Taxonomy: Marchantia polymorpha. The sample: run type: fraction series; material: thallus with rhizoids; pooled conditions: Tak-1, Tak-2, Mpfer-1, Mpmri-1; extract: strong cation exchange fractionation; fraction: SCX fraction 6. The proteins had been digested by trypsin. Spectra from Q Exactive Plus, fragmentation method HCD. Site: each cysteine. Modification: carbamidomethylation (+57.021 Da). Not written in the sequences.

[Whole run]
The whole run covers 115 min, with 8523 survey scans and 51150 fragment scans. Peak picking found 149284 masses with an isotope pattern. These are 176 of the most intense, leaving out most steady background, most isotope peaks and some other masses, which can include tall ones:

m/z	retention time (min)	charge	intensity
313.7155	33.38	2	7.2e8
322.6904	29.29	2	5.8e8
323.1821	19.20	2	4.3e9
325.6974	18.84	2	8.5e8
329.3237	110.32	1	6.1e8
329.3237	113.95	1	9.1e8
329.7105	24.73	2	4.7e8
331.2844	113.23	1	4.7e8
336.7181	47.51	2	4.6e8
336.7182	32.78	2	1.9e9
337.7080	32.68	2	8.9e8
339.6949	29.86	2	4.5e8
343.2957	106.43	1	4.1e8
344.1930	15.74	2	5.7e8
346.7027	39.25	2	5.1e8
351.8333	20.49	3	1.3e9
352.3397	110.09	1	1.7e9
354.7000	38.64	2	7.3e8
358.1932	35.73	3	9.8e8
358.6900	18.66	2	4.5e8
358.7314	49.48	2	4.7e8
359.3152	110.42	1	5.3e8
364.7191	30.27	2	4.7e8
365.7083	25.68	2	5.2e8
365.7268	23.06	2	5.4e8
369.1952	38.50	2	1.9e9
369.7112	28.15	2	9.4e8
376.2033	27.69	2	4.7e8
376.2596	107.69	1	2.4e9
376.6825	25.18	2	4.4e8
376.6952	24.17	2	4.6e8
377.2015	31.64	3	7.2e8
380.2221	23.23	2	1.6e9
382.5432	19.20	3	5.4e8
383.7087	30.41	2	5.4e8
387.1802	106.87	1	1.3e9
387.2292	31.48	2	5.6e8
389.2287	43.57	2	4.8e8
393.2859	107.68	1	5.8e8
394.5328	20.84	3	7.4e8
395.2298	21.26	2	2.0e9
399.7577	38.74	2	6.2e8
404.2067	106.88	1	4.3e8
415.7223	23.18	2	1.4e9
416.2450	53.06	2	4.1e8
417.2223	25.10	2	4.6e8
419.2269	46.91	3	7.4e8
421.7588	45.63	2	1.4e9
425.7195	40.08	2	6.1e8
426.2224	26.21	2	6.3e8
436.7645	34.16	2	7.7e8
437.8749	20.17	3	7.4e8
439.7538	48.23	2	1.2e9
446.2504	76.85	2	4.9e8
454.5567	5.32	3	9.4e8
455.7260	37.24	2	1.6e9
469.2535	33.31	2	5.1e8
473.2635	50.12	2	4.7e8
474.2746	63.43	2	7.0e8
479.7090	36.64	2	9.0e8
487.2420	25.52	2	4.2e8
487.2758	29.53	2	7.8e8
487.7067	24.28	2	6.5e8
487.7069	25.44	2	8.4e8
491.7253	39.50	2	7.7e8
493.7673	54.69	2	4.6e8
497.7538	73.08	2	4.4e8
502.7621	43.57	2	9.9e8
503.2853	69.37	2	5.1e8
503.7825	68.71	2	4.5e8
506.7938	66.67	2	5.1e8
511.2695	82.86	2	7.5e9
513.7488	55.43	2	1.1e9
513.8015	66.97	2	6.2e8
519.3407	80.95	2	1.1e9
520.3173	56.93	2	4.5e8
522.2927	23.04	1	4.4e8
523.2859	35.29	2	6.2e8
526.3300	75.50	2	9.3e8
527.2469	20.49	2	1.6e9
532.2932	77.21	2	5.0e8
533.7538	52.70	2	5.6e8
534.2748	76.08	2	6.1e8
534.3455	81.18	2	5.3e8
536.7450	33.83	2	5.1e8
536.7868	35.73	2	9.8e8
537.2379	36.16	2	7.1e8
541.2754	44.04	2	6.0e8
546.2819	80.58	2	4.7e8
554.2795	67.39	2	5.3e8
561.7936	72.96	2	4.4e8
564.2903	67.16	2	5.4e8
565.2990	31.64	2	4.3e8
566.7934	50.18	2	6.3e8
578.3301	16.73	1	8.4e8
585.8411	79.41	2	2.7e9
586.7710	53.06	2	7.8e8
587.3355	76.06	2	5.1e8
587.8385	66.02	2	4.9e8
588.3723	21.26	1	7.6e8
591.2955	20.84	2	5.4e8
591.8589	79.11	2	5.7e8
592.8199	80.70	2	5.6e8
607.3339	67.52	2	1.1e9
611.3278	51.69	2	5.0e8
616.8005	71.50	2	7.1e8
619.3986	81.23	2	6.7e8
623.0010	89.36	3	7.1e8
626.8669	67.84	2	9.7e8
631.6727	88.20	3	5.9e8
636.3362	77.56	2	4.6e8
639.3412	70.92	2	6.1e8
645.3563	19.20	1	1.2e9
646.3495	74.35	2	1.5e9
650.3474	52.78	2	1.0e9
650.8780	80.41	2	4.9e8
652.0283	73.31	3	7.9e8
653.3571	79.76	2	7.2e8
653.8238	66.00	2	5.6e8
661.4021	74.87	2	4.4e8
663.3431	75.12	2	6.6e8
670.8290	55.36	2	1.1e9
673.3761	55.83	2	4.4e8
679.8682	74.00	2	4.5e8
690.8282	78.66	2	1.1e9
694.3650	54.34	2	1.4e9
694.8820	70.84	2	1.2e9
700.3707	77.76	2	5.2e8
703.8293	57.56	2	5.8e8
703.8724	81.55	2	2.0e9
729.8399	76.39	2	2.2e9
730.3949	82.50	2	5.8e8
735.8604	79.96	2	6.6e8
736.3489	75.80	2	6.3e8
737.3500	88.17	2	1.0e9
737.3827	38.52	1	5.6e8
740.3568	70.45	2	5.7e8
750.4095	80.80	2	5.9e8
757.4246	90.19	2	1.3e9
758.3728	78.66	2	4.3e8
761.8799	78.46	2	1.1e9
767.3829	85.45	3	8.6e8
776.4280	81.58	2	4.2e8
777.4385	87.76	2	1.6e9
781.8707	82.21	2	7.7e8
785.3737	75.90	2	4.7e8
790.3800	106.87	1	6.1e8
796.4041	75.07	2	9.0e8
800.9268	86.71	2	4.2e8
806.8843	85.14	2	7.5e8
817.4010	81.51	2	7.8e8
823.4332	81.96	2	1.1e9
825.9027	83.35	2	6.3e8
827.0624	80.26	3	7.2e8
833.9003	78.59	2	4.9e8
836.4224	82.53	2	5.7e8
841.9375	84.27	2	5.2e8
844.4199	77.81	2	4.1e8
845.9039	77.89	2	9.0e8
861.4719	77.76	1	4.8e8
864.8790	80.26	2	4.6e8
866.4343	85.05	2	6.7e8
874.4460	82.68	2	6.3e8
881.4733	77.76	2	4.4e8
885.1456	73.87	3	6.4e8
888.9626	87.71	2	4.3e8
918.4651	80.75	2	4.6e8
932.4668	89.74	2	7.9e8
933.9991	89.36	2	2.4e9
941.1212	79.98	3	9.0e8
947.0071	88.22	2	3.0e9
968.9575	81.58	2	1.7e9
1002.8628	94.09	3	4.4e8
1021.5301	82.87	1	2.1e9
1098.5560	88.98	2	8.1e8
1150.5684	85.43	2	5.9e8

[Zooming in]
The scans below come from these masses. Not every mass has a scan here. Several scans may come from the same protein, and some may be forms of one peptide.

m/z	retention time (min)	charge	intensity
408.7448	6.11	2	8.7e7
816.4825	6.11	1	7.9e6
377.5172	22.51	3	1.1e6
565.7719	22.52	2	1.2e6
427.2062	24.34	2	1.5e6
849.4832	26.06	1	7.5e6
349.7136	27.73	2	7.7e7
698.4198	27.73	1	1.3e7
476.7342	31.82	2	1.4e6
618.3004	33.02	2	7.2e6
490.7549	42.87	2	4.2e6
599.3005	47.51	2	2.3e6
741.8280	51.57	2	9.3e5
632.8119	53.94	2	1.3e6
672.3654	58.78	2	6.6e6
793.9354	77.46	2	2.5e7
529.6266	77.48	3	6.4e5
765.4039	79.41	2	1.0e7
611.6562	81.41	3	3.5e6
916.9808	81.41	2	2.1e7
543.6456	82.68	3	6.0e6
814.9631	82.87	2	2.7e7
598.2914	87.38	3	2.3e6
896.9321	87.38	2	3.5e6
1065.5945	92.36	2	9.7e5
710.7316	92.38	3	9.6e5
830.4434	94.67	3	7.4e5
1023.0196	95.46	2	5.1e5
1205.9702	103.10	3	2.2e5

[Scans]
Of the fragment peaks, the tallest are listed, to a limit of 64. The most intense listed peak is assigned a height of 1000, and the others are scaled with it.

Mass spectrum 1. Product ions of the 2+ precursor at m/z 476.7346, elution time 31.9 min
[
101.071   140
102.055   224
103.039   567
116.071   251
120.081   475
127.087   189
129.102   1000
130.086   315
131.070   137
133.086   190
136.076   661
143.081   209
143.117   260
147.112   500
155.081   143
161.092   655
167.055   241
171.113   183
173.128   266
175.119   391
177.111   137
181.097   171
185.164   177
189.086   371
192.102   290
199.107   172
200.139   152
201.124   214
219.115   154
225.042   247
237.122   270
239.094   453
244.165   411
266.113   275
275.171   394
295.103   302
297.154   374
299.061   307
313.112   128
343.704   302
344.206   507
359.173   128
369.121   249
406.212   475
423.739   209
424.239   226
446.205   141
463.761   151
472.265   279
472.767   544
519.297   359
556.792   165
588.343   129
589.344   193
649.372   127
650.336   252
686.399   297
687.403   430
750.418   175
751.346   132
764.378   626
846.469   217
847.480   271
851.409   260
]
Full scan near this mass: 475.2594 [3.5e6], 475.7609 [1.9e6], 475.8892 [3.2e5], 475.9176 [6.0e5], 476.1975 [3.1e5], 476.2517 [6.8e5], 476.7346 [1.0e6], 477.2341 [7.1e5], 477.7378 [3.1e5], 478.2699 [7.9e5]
First choice: TSNMIMGAK
Conf.: 99%
Other contenders: none found
Source protein: Phospholipase D (MARPO_0177s0006, A0A2R6W2A4)
Annotation:
129.102,y1-H2O
130.086,y1-NH3
147.112,y1
161.092,a2
189.086,b2
200.139,y2-H2O
201.124,y2-NH3
275.171,y3
359.173,int(NMI)
406.212,y4
446.205,int(SNMI)
519.297,y5
650.336,y6
764.378,y7
851.409,y8

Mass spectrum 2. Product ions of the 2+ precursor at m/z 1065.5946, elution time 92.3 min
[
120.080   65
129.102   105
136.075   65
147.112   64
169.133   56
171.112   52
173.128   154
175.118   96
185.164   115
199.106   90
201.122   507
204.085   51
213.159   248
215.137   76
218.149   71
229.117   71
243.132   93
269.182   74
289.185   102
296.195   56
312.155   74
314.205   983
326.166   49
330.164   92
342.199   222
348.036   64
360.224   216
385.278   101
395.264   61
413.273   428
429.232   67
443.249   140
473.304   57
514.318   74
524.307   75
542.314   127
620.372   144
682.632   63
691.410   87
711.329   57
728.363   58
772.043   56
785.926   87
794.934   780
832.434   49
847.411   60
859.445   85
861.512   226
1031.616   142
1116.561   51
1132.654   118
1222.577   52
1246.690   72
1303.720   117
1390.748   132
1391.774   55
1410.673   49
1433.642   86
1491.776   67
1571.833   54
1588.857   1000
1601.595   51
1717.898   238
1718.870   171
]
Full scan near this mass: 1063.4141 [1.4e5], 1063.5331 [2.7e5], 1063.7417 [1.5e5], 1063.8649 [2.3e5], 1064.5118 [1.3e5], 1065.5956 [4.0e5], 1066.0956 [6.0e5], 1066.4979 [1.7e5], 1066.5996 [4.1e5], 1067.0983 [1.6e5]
First choice: SILVEPTSGNTGIGLAFIAAAK
Conf.: 99%
Other contenders: none found
Source protein: Cysteine synthase (AXG93_4510s1100, A0A176WGR1)
Annotation:
120.080,imm(F)
129.102,y1-H2O
147.112,y1
171.112,int(GI)
173.128,a2
185.164,int(LV-CO)
199.106,int(PT)
201.122,b2
213.159,int(LV)
218.149,y2
229.117,int(VE)
289.185,y3
296.195,b3-H2O
314.205,b3
326.166,int(VEP)
342.199,int(LVE)
360.224,y4
385.278,a4
395.264,b4-H2O
413.273,b4
473.304,y5
514.318,a5
524.307,b5-H2O
542.314,b5
620.372,y6
691.410,y7
785.926,y17-H2O++
794.934,y17++
859.445,y18++
861.512,y9
1031.616,y11
1132.654,y12
1303.720,y14
1390.748,y15
1571.833,y17-NH3
1588.857,y17
1717.898,y18

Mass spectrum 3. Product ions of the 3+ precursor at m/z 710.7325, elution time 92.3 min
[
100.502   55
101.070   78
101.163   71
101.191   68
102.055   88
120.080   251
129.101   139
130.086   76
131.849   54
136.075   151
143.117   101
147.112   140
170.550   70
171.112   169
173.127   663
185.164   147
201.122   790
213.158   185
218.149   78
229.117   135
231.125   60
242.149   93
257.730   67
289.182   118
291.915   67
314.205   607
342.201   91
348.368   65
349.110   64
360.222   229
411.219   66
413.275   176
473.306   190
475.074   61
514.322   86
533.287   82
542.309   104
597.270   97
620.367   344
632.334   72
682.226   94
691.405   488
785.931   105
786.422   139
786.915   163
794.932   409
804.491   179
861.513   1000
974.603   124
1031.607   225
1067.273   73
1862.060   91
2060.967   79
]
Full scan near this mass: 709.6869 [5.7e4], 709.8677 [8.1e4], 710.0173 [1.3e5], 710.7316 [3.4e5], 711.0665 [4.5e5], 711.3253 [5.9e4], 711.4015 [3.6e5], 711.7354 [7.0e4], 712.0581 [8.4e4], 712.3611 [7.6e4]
The same neutral mass as scan 2, in a different charge state and at about the same time. Shared peaks include scan 2's y3, y4, y5, y6, y7, y9, y11 and y17++.
First choice: SILVEPTSGNTGIGLAFIAAAK
Conf.: 99%
Other contenders: none found
Source protein: Cysteine synthase (AXG93_4510s1100, A0A176WGR1)
Annotation:
102.055,imm(E)
120.080,imm(F)
129.101,y1-H2O
130.086,y1-NH3
143.117,int(GI-CO)
147.112,y1
171.112,int(GI)
173.127,a2
185.164,int(LV-CO)
201.122,b2
213.158,int(LV)
218.149,y2
229.117,int(VE)
242.149,int(GLA)
289.182,y3
314.205,b3
342.201,int(LVE)
360.222,y4
413.275,b4
473.306,y5
514.322,a5
542.309,b5
620.367,y6
691.405,y7
785.931,y17-H2O++
786.422,y17-NH3++
794.932,y17++
804.491,y8
861.513,y9
974.603,y10
1031.607,y11

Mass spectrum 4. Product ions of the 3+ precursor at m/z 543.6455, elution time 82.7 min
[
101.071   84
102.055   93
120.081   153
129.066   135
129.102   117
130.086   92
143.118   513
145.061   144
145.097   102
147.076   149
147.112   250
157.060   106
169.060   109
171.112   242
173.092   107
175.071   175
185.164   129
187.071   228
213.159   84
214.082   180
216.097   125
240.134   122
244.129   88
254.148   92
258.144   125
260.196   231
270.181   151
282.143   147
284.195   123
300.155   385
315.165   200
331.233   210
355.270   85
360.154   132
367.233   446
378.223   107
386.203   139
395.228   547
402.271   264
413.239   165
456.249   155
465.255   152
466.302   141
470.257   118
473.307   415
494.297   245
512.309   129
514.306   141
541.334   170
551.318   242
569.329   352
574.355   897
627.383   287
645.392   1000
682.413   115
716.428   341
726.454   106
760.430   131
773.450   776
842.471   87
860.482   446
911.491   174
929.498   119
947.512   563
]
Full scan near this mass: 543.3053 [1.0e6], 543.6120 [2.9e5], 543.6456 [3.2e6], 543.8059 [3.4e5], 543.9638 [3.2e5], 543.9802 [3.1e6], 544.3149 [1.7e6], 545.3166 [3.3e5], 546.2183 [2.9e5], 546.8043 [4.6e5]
First choice: EGLLVGISSGAATAAAIK
Conf.: 99%
Other contenders: none found
Source protein: Cysteine synthase (AXG93_4510s1100, A0A176WGR1)
Annotation:
101.071,int(GA-CO)
102.055,a1
129.066,int(GA)
129.102,y1-H2O
130.086,y1-NH3
143.118,int(GL-CO)
145.061,int(SG)
145.097,int(AT-CO)
147.076,int(SS-CO)
147.112,y1
157.060,int(SS-H2O)
169.060,b2-H2O
171.112,int(GL)
173.092,int(AT)
175.071,int(SS)
185.164,int(LV-CO)
187.071,b2
213.159,int(LV)
216.097,int(SGA)
240.134,int(GIS-H2O)
244.129,int(AAT)
258.144,int(GIS)
260.196,y2
270.181,int(LVG)
282.143,b3-H2O
284.195,int(GLL)
300.155,b3
315.165,int(AATA)
331.233,y3
378.223,y9-H2O++
395.228,b4-H2O
402.271,y4
413.239,b4
465.255,y11-H2O++
473.307,y5
494.297,b5-H2O
512.309,b5
541.334,a6
551.318,b6-H2O
569.329,b6
574.355,y6
627.383,y7-H2O
645.392,y7
682.413,b7
716.428,y8
773.450,y9
842.471,y10-H2O
860.482,y10
929.498,y11-H2O
947.512,y11

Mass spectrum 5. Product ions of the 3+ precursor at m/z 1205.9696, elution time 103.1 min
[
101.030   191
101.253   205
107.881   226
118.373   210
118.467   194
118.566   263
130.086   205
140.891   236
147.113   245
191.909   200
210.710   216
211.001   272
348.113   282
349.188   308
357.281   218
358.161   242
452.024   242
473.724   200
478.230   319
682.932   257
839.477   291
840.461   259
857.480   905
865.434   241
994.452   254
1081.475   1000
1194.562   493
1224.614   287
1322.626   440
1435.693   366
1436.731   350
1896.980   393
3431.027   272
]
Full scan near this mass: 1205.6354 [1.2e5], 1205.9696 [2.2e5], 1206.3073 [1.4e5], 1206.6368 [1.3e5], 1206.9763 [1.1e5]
First choice: IQGIGAGFIPSILDVEILDEVIQISSNESVEMAK at M+1
Conf.: 90%
Other contenders: none found
Source protein: Cysteine synthase (AXG93_4510s1100, A0A176WGR1)
Annotation:
130.086,y1-NH3
147.113,y1
349.188,y3
358.161,int(LDE)
478.230,y4
839.477,b9-H2O
840.461,b9-NH3
857.480,b9
994.452,y9
1081.475,y10
1194.562,y11
1322.626,y12
1435.693,y13

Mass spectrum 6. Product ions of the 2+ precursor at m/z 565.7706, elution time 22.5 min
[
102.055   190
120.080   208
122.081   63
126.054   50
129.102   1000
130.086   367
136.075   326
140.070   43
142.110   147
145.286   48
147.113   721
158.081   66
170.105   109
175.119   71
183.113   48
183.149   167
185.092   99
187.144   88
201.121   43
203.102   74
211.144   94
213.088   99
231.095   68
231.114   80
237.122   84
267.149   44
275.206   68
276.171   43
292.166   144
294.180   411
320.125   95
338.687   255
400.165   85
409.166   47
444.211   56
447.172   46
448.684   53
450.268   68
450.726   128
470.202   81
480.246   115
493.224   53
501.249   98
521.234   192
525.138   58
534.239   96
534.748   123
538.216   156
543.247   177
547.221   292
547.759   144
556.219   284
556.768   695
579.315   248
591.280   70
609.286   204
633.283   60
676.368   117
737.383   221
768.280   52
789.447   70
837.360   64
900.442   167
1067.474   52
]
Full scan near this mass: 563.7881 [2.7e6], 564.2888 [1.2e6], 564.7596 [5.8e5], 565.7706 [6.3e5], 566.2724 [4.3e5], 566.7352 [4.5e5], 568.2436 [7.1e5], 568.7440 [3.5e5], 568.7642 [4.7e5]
First choice: ETYKEGEFK
Conf.: 99%
Other contenders: none found
Source protein: Phospholipase D (MARPO_0177s0006, A0A2R6W2A4)
Annotation:
102.055,a1
120.080,imm(F)
129.102,y1-H2O
130.086,y1-NH3
136.075,imm(Y)
147.113,y1
203.102,a2
213.088,b2-H2O
231.095,b2
276.171,y2-H2O
292.166,int(YK)
294.180,y2
444.211,int(KEGE)
450.726,y7++
480.246,y4
501.249,y8++
556.768,precursor-H2O++
591.280,y5-H2O
609.286,y5
633.283,b5-H2O
737.383,y6
837.360,b7
900.442,y7

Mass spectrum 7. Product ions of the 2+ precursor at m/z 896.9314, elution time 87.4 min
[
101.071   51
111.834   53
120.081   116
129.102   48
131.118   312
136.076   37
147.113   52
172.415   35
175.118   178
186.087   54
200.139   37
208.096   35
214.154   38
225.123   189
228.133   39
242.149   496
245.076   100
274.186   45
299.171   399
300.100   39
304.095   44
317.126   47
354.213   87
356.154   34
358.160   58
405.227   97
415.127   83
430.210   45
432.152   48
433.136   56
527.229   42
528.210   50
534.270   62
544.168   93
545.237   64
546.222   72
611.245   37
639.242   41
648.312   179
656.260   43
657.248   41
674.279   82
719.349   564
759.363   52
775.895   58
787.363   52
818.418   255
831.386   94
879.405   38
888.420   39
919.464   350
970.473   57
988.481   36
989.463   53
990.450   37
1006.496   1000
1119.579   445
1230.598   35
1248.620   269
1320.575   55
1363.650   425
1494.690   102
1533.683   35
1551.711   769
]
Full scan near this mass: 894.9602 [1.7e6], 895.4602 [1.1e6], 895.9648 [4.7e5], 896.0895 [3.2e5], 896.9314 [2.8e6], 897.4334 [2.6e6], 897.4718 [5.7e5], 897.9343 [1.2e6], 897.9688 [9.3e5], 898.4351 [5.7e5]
First choice: LQGMDELSTVANEMVR
Conf.: 99%
Other contenders: none found
Source protein: Phytochrome (AXG93_4343s1370, A0A176VU89)
Annotation:
101.071,imm(Q)
175.118,y1
186.087,int(QG)
214.154,a2
225.123,b2-NH3
242.149,b2
245.076,int(DE)
274.186,y2
299.171,b3
304.095,int(GMD)
317.126,int(QGM)
358.160,int(DEL)
405.227,y3
430.210,b4
432.152,int(QGMD)
433.136,int(GMDE)
527.229,b5-H2O
528.210,b5-NH3
534.270,y4
545.237,b5
648.312,y5
657.248,b6-NH3
674.279,b6
719.349,y6
787.363,b7
818.418,y7
831.386,y15-H2O++
888.420,precursor-NH3++
919.464,y8
988.481,y9-H2O
989.463,y9-NH3
1006.496,y9
1119.579,y10
1248.620,y11
1363.650,y12
1494.690,y13
1551.711,y14

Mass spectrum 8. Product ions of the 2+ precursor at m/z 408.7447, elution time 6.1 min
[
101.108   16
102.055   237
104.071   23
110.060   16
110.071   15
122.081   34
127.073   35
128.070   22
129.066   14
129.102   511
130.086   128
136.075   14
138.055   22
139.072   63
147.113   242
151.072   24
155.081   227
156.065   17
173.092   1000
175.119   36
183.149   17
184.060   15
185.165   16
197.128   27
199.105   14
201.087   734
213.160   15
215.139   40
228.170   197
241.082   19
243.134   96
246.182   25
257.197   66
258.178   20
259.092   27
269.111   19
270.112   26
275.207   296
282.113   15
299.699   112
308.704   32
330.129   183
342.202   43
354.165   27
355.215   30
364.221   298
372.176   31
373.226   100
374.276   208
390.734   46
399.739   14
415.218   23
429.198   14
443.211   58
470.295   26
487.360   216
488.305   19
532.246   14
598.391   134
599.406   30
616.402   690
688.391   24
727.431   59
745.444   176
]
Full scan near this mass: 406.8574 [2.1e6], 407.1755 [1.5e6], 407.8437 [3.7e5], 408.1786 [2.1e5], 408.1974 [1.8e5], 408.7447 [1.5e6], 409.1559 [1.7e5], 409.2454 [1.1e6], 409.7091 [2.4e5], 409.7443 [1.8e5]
First choice: AEEIVKK
Conf.: 95%
Other contenders: none found
Source protein: Cysteine synthase (AXG93_4510s1100, A0A176WGR1)
Annotation:
101.108,imm(K)
102.055,imm(E)
129.102,y1-H2O
130.086,y1-NH3
147.113,y1
173.092,a2
185.165,int(IV-CO)
201.087,b2
213.160,int(IV)
215.139,int(EI-CO)
228.170,int(VK)
241.082,int(EE-H2O)
243.134,int(EI)
257.197,y2-H2O
258.178,y2-NH3
259.092,int(EE)
275.207,y2
299.699,y5-H2O++
308.704,y5++
330.129,b3
342.202,int(EIV)
354.165,int(EEI-H2O)
364.221,y6-H2O++
372.176,int(EEI)
373.226,y6++
374.276,y3
399.739,precursor-H2O++
415.218,a4
443.211,b4
470.295,int(EIVK)
487.360,y4
598.391,y5-H2O
616.402,y5
727.431,y6-H2O
745.444,y6

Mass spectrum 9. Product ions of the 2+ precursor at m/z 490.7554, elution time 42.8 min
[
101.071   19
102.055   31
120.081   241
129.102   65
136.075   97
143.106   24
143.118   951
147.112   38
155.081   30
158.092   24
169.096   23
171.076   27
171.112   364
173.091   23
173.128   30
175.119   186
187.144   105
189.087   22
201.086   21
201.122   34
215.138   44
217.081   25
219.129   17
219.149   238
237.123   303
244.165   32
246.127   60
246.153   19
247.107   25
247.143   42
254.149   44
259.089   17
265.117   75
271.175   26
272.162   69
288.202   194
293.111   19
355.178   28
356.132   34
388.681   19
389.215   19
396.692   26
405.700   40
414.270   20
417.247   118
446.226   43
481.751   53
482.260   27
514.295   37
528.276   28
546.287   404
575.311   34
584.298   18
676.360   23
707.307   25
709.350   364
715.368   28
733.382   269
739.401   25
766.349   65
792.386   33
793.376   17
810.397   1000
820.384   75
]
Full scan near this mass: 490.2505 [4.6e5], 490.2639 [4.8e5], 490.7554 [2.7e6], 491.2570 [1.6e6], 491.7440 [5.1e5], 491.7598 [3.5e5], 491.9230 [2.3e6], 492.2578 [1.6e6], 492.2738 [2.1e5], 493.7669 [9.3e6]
First choice: AVTYEELR
Conf.: 99%
Other contenders: none found
Source protein: Ribosomal RNA-processing protein 14/surfeit locus protein 6 C-terminal domain-containing protein (AXG93_4343s1250, A0A176VU80)
Annotation:
102.055,imm(E)
136.075,imm(Y)
143.118,a2
158.092,y1-NH3
171.112,b2
173.128,int(VT-CO)
175.119,y1
201.122,int(VT)
237.123,int(TY-CO)
244.165,a3
247.107,int(TY-H2O)
254.149,b3-H2O
259.089,int(EE)
265.117,int(TY)
271.175,y2-NH3
272.162,b3
288.202,y2
293.111,int(YE)
355.178,y5++
405.700,y6++
417.247,y3
481.751,precursor-H2O++
528.276,y4-H2O
546.287,y4
709.350,y5
792.386,y6-H2O
793.376,y6-NH3
810.397,y6

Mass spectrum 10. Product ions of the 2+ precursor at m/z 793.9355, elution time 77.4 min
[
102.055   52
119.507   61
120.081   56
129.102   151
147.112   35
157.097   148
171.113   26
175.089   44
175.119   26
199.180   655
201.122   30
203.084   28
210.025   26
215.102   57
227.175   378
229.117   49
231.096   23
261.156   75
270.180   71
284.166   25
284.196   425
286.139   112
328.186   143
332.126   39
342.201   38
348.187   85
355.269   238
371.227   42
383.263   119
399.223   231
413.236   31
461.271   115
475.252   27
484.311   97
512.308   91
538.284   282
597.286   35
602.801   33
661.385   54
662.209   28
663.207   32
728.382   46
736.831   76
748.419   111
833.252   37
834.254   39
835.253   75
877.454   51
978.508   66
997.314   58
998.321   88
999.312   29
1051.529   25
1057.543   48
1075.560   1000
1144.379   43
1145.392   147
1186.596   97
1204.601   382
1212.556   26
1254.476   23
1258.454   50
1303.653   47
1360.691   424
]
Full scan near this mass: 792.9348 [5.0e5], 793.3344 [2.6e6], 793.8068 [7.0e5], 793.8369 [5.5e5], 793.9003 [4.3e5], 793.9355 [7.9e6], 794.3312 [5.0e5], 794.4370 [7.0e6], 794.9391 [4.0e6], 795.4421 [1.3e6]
First choice: IIGVEPTESSILSGGK
Conf.: 99%
Other contenders: none found
Source protein: Cysteine synthase (AXG93_4510s1100, A0A176WGR1)
Annotation:
102.055,imm(E)
129.102,y1-H2O
147.112,y1
157.097,int(GV)
171.113,int(IG)
199.180,a2
201.122,int(SI)
227.175,b2
229.117,int(VE)
231.096,int(TE)
261.156,y3
270.180,int(IGV)
284.196,b3
286.139,int(GVE)
348.187,y4
355.269,a4
371.227,int(ILSG)
383.263,b4
399.223,int(IGVE)
461.271,y5
484.311,a5
512.308,b5
538.284,y11++
602.801,y12++
661.385,y7
728.382,y15-H2O++
748.419,y8
877.454,y9
978.508,y10
1057.543,y11-H2O
1075.560,y11
1186.596,y12-H2O
1204.601,y12
1360.691,y14

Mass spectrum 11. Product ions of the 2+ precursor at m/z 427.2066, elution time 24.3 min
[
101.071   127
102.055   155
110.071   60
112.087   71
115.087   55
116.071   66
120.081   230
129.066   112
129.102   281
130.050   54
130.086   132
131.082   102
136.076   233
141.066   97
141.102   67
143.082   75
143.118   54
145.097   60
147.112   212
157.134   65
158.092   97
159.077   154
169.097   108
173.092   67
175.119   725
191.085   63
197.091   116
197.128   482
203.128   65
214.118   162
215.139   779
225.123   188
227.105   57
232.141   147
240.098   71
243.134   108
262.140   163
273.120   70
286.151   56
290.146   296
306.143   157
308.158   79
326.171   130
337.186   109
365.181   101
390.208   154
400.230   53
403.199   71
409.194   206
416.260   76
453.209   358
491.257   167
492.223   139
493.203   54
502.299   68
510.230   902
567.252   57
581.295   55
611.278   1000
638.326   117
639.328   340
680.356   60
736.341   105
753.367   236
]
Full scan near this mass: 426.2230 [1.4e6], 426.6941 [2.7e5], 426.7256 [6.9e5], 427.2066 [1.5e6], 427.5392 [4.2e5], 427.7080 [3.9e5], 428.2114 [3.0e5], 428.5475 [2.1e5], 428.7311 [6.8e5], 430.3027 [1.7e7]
First choice: ELTGYDR
Conf.: 99%
Other contenders: none found
Source protein: Phytochrome (AXG93_4343s1370, A0A176VU89)
Annotation:
102.055,a1
112.087,imm(R-NH3)
131.082,int(TG-CO)
136.076,imm(Y)
141.066,int(TG-H2O)
158.092,y1-NH3
159.077,int(TG)
175.119,y1
215.139,a2
225.123,b2-H2O
243.134,b2
273.120,y2-NH3
290.146,y2
306.143,y5++
326.171,b3-H2O
453.209,y3
492.223,y4-H2O
493.203,y4-NH3
510.230,y4
611.278,y5

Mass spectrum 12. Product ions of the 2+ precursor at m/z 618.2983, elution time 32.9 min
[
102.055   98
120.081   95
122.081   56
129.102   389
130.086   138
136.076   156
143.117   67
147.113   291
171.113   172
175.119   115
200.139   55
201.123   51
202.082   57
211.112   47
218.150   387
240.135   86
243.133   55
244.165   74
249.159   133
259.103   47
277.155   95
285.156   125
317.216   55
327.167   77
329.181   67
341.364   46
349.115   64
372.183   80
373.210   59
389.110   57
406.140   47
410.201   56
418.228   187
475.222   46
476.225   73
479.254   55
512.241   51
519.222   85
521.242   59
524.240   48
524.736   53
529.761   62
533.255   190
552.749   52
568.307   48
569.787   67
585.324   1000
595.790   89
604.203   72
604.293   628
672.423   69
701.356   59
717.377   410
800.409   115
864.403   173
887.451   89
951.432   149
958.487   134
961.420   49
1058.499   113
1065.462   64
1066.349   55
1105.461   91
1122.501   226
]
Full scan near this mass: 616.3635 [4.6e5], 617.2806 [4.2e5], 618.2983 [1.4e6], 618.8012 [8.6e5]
First choice: IGNSM(+15.99)IADAEAK
Conf.: 99%
Other contenders: none found
Source protein: Cysteine synthase (AXG93_4510s1100, A0A176WGR1)
Annotation:
102.055,imm(E)
129.102,y1-H2O
130.086,y1-NH3
143.117,a2
147.113,y1
171.113,b2
200.139,y2-H2O
201.123,y2-NH3
202.082,int(NS)
218.150,y2
259.103,int(GNS)
285.156,b3
329.181,y3-H2O
349.115,int(NSM(+15.99))
372.183,b4
406.140,int(GNSM(+15.99))
418.228,y4
476.225,y9++
519.222,b5
524.240,y10-H2O++
524.736,y10-NH3++
533.255,y5
552.749,y11-H2O++
568.307,b6-CH4SO
604.293,y6
717.377,y7
800.409,y8-CH4SO
864.403,y8
1122.501,y11

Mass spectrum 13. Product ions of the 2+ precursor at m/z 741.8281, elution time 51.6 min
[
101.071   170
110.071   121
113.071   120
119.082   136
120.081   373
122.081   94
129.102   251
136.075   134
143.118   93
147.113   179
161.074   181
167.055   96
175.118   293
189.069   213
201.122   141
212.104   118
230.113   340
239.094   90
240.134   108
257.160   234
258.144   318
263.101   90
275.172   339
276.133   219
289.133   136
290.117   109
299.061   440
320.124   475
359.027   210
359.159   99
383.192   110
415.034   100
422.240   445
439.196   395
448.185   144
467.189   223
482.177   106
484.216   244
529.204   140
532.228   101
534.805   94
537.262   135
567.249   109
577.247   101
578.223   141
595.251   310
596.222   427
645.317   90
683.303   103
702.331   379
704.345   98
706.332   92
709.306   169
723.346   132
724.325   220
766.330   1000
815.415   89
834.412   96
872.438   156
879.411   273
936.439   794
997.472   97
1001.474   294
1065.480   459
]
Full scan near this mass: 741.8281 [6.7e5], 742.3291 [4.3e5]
First choice: GMTQEGLGLNM(+15.99)CR
Conf.: 99%
Other contenders: none found
Source protein: Phytochrome (AXG93_4343s1370, A0A176VU89)
Annotation:
101.071,imm(Q)
161.074,a2
175.118,y1
189.069,b2
290.117,b3
482.177,y3
529.204,b5-H2O
532.228,y4-CH4SO
596.222,y4
702.331,y6-CH4SO
709.306,y5
766.330,y6
815.415,y7-CH4SO
872.438,y8-CH4SO
879.411,y7
936.439,y8
1001.474,b10
1065.480,y9

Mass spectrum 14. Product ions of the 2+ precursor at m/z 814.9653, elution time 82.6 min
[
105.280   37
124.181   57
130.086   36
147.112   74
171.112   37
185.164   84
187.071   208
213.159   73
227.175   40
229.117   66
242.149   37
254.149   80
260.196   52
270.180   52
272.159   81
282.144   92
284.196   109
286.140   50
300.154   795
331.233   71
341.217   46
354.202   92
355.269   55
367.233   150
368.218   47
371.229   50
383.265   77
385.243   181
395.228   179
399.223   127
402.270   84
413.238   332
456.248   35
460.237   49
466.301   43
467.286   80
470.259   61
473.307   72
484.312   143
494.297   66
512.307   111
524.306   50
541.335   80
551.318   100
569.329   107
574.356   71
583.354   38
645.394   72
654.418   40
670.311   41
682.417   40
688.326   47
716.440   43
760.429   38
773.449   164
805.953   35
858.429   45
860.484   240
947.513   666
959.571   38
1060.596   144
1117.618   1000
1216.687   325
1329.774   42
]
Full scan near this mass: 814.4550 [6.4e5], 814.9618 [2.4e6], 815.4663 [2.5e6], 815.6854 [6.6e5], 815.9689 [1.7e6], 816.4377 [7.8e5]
Same neutral mass as scan 4, in a different charge state and at about the same time. Shared peaks include that scan's y3, y4, y5, y6, y7, y9, y10 and y11.
First choice: EGLLVGISSGAATAAAIK
Conf.: 99%
Other contenders: none found
Source protein: Cysteine synthase (AXG93_4510s1100, A0A176WGR1)
Annotation:
130.086,y1-NH3
147.112,y1
171.112,int(GL)
185.164,int(LV-CO)
187.071,b2
213.159,int(LV)
227.175,int(LL)
260.196,y2
270.180,int(LVG)
272.159,a3
282.144,b3-H2O
284.196,int(GLL)
300.154,b3
331.233,y3
383.265,int(GLLV)
385.243,y4-NH3
395.228,b4-H2O
402.270,y4
413.238,b4
473.307,y5
484.312,a5
494.297,b5-H2O
512.307,b5
541.335,a6
551.318,b6-H2O
569.329,b6
574.356,y6
645.394,y7
654.418,a7
682.417,b7
773.449,y9
805.953,precursor-H2O++
860.484,y10
947.513,y11
1060.596,y12
1117.618,y13
1216.687,y14
1329.774,y15

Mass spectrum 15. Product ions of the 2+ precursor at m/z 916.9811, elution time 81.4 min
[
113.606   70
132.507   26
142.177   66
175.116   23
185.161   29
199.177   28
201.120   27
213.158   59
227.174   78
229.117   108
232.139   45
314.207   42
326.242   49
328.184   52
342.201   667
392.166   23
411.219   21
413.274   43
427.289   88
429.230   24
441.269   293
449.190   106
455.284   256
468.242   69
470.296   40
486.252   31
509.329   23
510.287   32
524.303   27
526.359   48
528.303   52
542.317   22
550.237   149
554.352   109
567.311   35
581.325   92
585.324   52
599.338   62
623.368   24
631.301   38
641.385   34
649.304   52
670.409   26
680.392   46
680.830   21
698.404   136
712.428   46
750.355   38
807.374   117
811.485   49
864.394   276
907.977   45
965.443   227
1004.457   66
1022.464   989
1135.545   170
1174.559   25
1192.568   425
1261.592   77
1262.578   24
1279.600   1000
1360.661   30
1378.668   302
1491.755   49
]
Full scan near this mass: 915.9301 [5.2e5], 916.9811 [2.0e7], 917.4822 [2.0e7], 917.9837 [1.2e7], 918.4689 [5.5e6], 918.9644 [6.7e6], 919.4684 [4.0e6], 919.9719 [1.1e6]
First choice: IDILVSGIGTGGTVTGCGR
Conf.: 99%
Other contenders: none found
Source protein: Cysteine synthase (AXG93_4510s1100, A0A176WGR1)
Annotation:
175.116,y1
201.120,a2
213.158,int(LV)
227.174,int(IL)
229.117,b2
232.139,y2
314.207,a3
326.242,int(ILV)
342.201,b3
392.166,y3
413.274,int(ILVS)
427.289,a4
441.269,int(DILV)
449.190,y4
455.284,b4
526.359,a5
550.237,y5
554.352,b5
623.368,b6-H2O
631.301,y6-H2O
641.385,b6
649.304,y6
670.409,a7
680.392,b7-H2O
680.830,y15-H2O++
698.404,b7
750.355,y7
807.374,y8
811.485,b8
864.394,y9
907.977,precursor-H2O++
965.443,y10
1004.457,y11-H2O
1022.464,y11
1135.545,y12
1174.559,y13-H2O
1192.568,y13
1261.592,y14-H2O
1262.578,y14-NH3
1279.600,y14
1360.661,y15-H2O
1378.668,y15
1491.755,y16

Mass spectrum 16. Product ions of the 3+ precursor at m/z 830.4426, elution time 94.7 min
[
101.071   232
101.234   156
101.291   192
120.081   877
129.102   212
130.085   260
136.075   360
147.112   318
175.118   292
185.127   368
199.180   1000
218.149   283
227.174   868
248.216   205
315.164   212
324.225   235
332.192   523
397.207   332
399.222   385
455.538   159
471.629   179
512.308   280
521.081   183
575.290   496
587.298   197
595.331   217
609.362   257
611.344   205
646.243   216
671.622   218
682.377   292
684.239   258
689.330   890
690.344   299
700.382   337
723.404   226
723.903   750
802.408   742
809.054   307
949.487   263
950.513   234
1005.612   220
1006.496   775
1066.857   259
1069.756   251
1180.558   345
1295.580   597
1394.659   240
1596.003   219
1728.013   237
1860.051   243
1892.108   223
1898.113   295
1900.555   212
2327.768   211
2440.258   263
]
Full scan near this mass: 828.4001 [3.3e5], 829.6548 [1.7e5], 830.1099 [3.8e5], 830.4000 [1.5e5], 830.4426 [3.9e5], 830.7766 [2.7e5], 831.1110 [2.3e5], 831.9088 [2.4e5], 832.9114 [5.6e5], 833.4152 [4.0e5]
First choice: LIETATAPILAVDSSGFINGWNAK at M+1
Conf.: 99%
Other contenders: none found
Source protein: Phytochrome (AXG93_4343s1370, A0A176VU89)
Annotation:
120.081,imm(F)
129.102,y1-H2O
130.085,y1-NH3
147.112,y1
185.127,int(LA)
199.180,a2
218.149,y2
227.174,b2
315.164,y3-NH3
324.225,int(PIL)
332.192,y3
399.222,int(LAVD)
575.290,y5
611.344,b6-H2O
682.377,b7-H2O
689.330,y6
700.382,b7
802.408,y7
949.487,y8
1006.496,y9
1180.558,y11
1295.580,y12
1394.659,y13

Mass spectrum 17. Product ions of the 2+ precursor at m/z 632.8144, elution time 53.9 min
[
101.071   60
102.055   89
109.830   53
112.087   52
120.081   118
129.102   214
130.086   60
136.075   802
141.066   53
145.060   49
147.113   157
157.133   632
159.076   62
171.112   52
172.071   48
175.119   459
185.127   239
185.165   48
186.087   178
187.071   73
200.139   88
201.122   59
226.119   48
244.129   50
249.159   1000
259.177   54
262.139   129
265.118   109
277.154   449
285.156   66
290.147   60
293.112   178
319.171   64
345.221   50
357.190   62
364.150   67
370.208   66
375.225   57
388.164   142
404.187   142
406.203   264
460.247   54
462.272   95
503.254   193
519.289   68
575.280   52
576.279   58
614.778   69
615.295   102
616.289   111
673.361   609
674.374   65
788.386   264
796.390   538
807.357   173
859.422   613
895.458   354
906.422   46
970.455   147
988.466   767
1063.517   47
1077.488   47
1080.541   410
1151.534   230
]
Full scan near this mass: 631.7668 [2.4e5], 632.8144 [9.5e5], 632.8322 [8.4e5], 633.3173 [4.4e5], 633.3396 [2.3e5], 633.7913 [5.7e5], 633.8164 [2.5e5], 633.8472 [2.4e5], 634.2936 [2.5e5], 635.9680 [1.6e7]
First choice: IYEADGLVNDR
Conf.: 99%
Other contenders: none found
Source protein: Phospholipase D (MARPO_0177s0006, A0A2R6W2A4)
Annotation:
102.055,imm(E)
112.087,imm(R-NH3)
136.075,imm(Y)
159.076,int(AD-CO)
171.112,int(GL)
175.119,y1
187.071,int(AD)
249.159,a2
265.118,int(YE-CO)
277.154,b2
290.147,y2
293.112,int(YE)
364.150,int(YEA)
404.187,y3
406.203,b3
503.254,y4
673.361,y6
788.386,y7
859.422,y8
970.455,y9-H2O
988.466,y9
1151.534,y10
Probably mixed in: AIGQVYNISGSR/2 at m/z 632.84, with b2 185.127, y3 319.171, b4 370.208, y5 519.289, y7 796.390, y8 895.458, y10 1080.541

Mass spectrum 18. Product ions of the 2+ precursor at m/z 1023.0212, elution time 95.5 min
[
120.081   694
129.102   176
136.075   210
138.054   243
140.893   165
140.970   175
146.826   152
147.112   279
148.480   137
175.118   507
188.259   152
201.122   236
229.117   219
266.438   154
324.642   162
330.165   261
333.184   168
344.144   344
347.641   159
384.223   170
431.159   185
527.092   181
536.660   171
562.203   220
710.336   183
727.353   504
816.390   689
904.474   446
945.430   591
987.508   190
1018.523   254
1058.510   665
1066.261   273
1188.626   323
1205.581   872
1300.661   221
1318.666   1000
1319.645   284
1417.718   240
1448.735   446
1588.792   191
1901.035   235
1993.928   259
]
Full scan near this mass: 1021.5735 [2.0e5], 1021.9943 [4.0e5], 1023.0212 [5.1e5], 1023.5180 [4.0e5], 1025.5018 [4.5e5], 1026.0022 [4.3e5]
First choice: DLDLGNVLFLEGGQDGNLR
Conf.: 99%
Other contenders: none found
Source protein: DUF7794 domain-containing protein (AXG93_3217s1160, A0A176VWC1)
Annotation:
120.081,imm(F)
175.118,y1
201.122,a2
229.117,b2
344.144,b3
384.223,int(LGNV)
710.336,b7-NH3
727.353,b7
816.390,y8
945.430,y9
987.508,b9
1058.510,y10
1205.581,y11
1300.661,y12-H2O
1318.666,y12
1417.718,y13
1588.792,y15

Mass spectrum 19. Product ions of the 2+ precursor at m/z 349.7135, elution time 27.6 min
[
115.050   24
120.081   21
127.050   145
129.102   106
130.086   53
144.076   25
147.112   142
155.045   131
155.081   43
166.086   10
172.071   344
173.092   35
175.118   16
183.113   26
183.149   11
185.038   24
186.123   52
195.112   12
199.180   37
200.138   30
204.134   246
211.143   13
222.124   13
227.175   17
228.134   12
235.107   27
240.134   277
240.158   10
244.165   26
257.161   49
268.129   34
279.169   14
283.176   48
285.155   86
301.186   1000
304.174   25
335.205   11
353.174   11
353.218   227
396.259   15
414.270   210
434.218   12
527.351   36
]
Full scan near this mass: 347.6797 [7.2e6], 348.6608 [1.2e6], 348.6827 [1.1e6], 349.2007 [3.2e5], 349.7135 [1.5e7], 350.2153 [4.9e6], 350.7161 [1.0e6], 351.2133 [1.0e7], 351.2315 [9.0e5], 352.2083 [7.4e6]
First choice: GNIIPGK
Conf.: 98%
Other contenders: none found
Source protein: Cysteine synthase (AXG93_4510s1100, A0A176WGR1)
Annotation:
129.102,y1-H2O
130.086,y1-NH3
144.076,a2
147.112,y1
155.045,b2-NH3
155.081,int(PG)
172.071,b2
183.149,int(IP-CO)
186.123,y2-H2O
199.180,int(II-CO)
200.138,int(NI-CO)
204.134,y2
211.143,int(IP)
227.175,int(II)
228.134,int(NI)
257.161,a3
268.129,b3-NH3
283.176,y3-H2O
285.155,b3
301.186,y3
396.259,y4-H2O
414.270,y4
527.351,y5

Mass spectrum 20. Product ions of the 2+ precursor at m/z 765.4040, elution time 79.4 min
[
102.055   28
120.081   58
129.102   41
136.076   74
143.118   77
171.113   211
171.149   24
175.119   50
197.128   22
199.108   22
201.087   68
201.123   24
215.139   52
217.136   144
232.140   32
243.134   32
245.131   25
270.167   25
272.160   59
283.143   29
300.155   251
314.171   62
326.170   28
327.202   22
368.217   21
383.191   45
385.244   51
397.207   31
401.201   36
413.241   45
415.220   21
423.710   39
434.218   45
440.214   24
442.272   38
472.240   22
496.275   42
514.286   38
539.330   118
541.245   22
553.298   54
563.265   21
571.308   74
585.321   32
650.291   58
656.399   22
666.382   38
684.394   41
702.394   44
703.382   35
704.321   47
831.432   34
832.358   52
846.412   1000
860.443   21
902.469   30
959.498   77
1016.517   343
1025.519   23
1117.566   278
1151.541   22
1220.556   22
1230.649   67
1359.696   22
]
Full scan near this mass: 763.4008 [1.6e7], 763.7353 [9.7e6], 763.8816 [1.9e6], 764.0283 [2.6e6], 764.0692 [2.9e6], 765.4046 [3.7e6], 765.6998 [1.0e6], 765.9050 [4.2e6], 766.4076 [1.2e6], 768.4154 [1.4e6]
First choice: VAELTGLPVSEAMGR
Conf.: 99%
Other contenders: none found
Source protein: Phytochrome (AXG93_4343s1370, A0A176VU89)
Annotation:
102.055,imm(E)
143.118,a2
171.113,b2
175.119,y1
197.128,int(PV)
201.087,int(AE)
215.139,int(LT)
232.140,y2
243.134,int(EL)
272.160,a3
300.155,b3
314.171,int(AEL)
385.244,a4
401.201,int(ELTG)
413.241,b4
415.220,int(AELT)
423.710,y8++
434.218,y4
496.275,b5-H2O
514.286,b5
553.298,b6-H2O
563.265,y5
571.308,b6
650.291,y6
656.399,a7
666.382,b7-H2O
684.394,b7
846.412,y8
959.498,y9
1016.517,y10
1117.566,y11
1230.649,y12
1359.696,y13

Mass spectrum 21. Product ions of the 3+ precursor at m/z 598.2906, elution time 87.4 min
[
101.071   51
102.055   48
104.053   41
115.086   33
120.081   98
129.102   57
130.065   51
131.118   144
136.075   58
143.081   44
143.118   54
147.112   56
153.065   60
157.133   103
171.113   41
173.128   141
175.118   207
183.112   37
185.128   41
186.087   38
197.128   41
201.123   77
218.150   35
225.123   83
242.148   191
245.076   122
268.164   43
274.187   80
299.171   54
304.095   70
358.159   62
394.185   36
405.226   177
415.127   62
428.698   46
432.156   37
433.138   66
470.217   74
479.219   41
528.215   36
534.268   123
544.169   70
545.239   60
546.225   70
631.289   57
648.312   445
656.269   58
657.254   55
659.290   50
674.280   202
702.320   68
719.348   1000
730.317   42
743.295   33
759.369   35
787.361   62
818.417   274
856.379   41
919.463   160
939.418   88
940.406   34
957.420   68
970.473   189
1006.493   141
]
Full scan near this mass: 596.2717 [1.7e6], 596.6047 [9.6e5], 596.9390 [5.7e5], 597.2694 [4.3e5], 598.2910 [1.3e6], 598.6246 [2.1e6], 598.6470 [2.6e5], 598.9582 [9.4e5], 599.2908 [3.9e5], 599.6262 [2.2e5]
The same neutral mass as scan 7, in a different charge state and at about the same time. Shared peaks include scan 7's y2, y3, y4, y5, y6, y7, y8 and y9.
First choice: LQGMDELSTVANEMVR
Conf.: 99%
Other contenders: none found
Source protein: Phytochrome (AXG93_4343s1370, A0A176VU89)
Annotation:
101.071,imm(Q)
102.055,imm(E)
104.053,imm(M)
143.118,int(VA-CO)
171.113,int(VA)
173.128,int(LS-CO)
175.118,y1
183.112,int(LS-H2O)
186.087,int(QG)
201.123,int(LS)
225.123,b2-NH3
242.148,b2
245.076,int(DE)
274.187,y2
299.171,b3
304.095,int(GMD)
358.159,int(DEL)
405.226,y3
432.156,int(QGMD)
433.138,int(GMDE)
528.215,b5-NH3
534.268,y4
545.239,b5
631.289,y5-NH3
648.312,y5
656.269,b6-H2O
657.254,b6-NH3
674.280,b6
702.320,y6-NH3
719.348,y6
759.369,a7
787.361,b7
818.417,y7
856.379,b8-H2O
919.463,y8
1006.493,y9

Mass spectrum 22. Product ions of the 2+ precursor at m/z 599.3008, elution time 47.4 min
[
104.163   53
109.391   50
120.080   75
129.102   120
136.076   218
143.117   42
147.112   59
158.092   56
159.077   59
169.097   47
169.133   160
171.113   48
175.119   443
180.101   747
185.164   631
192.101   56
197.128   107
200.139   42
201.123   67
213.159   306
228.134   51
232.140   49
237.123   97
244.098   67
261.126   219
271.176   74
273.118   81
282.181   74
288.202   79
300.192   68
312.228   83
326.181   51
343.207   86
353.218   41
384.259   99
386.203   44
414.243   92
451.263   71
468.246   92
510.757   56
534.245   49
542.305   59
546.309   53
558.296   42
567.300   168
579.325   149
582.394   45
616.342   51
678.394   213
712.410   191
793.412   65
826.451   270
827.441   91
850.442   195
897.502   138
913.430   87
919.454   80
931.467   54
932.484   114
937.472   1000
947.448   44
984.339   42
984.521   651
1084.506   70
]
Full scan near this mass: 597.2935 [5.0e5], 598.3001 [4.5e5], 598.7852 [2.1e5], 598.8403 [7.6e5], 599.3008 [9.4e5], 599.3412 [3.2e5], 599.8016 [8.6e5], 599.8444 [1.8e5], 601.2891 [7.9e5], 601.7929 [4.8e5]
First choice: LM(+15.99)SGDVQYIR
Conf.: 99%
Other contenders: none found
Source protein: Phytochrome (AXG93_4343s1370, A0A176VU89)
Annotation:
136.076,imm(Y)
158.092,y1-NH3
175.119,y1
197.128,b2-CH4SO
261.126,b2
271.176,y2-NH3
288.202,y2
451.263,y3
534.245,y9-NH3++
567.300,precursor-CH4SO++
579.325,y4
678.394,y5
793.412,y6
850.442,y7
919.454,y8-H2O
937.472,y8
1084.506,y9

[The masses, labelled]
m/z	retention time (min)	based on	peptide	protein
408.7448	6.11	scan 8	AEEIVKK	Cysteine synthase (A0A176WGR1)
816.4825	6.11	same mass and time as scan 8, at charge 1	AEEIVKK	Cysteine synthase (A0A176WGR1)
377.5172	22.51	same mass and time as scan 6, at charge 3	ETYKEGEFK	Phospholipase D (A0A2R6W2A4)
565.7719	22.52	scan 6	ETYKEGEFK	Phospholipase D (A0A2R6W2A4)
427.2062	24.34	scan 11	ELTGYDR	Phytochrome (A0A176VU89)
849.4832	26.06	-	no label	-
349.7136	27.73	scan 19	GNIIPGK	Cysteine synthase (A0A176WGR1)
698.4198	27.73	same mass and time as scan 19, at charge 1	GNIIPGK	Cysteine synthase (A0A176WGR1)
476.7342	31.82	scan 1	TSNMIMGAK	Phospholipase D (A0A2R6W2A4)
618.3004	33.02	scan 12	IGNSM(+15.99)IADAEAK	Cysteine synthase (A0A176WGR1)
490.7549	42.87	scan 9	AVTYEELR	Ribosomal RNA-processing protein 14/surfeit locus protein 6 C-terminal domain-containing protein (A0A176VU80)
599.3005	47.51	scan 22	LM(+15.99)SGDVQYIR	Phytochrome (A0A176VU89)
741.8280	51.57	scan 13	GMTQEGLGLNM(+15.99)CR	Phytochrome (A0A176VU89)
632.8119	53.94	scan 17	IYEADGLVNDR	Phospholipase D (A0A2R6W2A4)
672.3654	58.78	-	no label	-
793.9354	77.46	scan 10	IIGVEPTESSILSGGK	Cysteine synthase (A0A176WGR1)
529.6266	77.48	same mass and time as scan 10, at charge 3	IIGVEPTESSILSGGK	Cysteine synthase (A0A176WGR1)
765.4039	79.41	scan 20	VAELTGLPVSEAMGR	Phytochrome (A0A176VU89)
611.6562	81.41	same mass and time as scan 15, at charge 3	IDILVSGIGTGGTVTGCGR	Cysteine synthase (A0A176WGR1)
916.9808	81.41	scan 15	IDILVSGIGTGGTVTGCGR	Cysteine synthase (A0A176WGR1)
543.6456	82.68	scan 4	EGLLVGISSGAATAAAIK	Cysteine synthase (A0A176WGR1)
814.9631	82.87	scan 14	EGLLVGISSGAATAAAIK	Cysteine synthase (A0A176WGR1)
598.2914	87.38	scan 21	LQGMDELSTVANEMVR	Phytochrome (A0A176VU89)
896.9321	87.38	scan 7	LQGMDELSTVANEMVR	Phytochrome (A0A176VU89)
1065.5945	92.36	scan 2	SILVEPTSGNTGIGLAFIAAAK	Cysteine synthase (A0A176WGR1)
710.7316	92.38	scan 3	SILVEPTSGNTGIGLAFIAAAK	Cysteine synthase (A0A176WGR1)
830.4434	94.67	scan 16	LIETATAPILAVDSSGFINGWNAK at M+1	Phytochrome (A0A176VU89)
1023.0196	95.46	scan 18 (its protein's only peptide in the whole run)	DLDLGNVLFLEGGQDGNLR	DUF7794 domain-containing protein (A0A176VWC1) (rests on one peptide)
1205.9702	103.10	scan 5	IQGIGAGFIPSILDVEILDEVIQISSNESVEMAK at M+1	Cysteine synthase (A0A176WGR1)

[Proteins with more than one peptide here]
- Scans 1, 6 and 17: 3 peptides of Phospholipase D (MARPO_0177s0006, A0A2R6W2A4). These scans cover residues 14-24, 282-290 and 631-639 of its 818 residues.
- Scans 2, 3, 4, 5, 8, 10, 12, 14, 15 and 19: 8 peptides of Cysteine synthase (AXG93_4510s1100, A0A176WGR1). These scans cover residues 231-271, 314-320, 355-373, 384-399, 405-438 and 444-461 of its 504 residues.
- Scans 7, 11, 13, 16, 20, 21 and 22: 6 peptides of Phytochrome (AXG93_4343s1370, A0A176VU89). These scans cover residues 231-237, 604-658, 1075-1087 and 1092-1101 of its 1126 residues.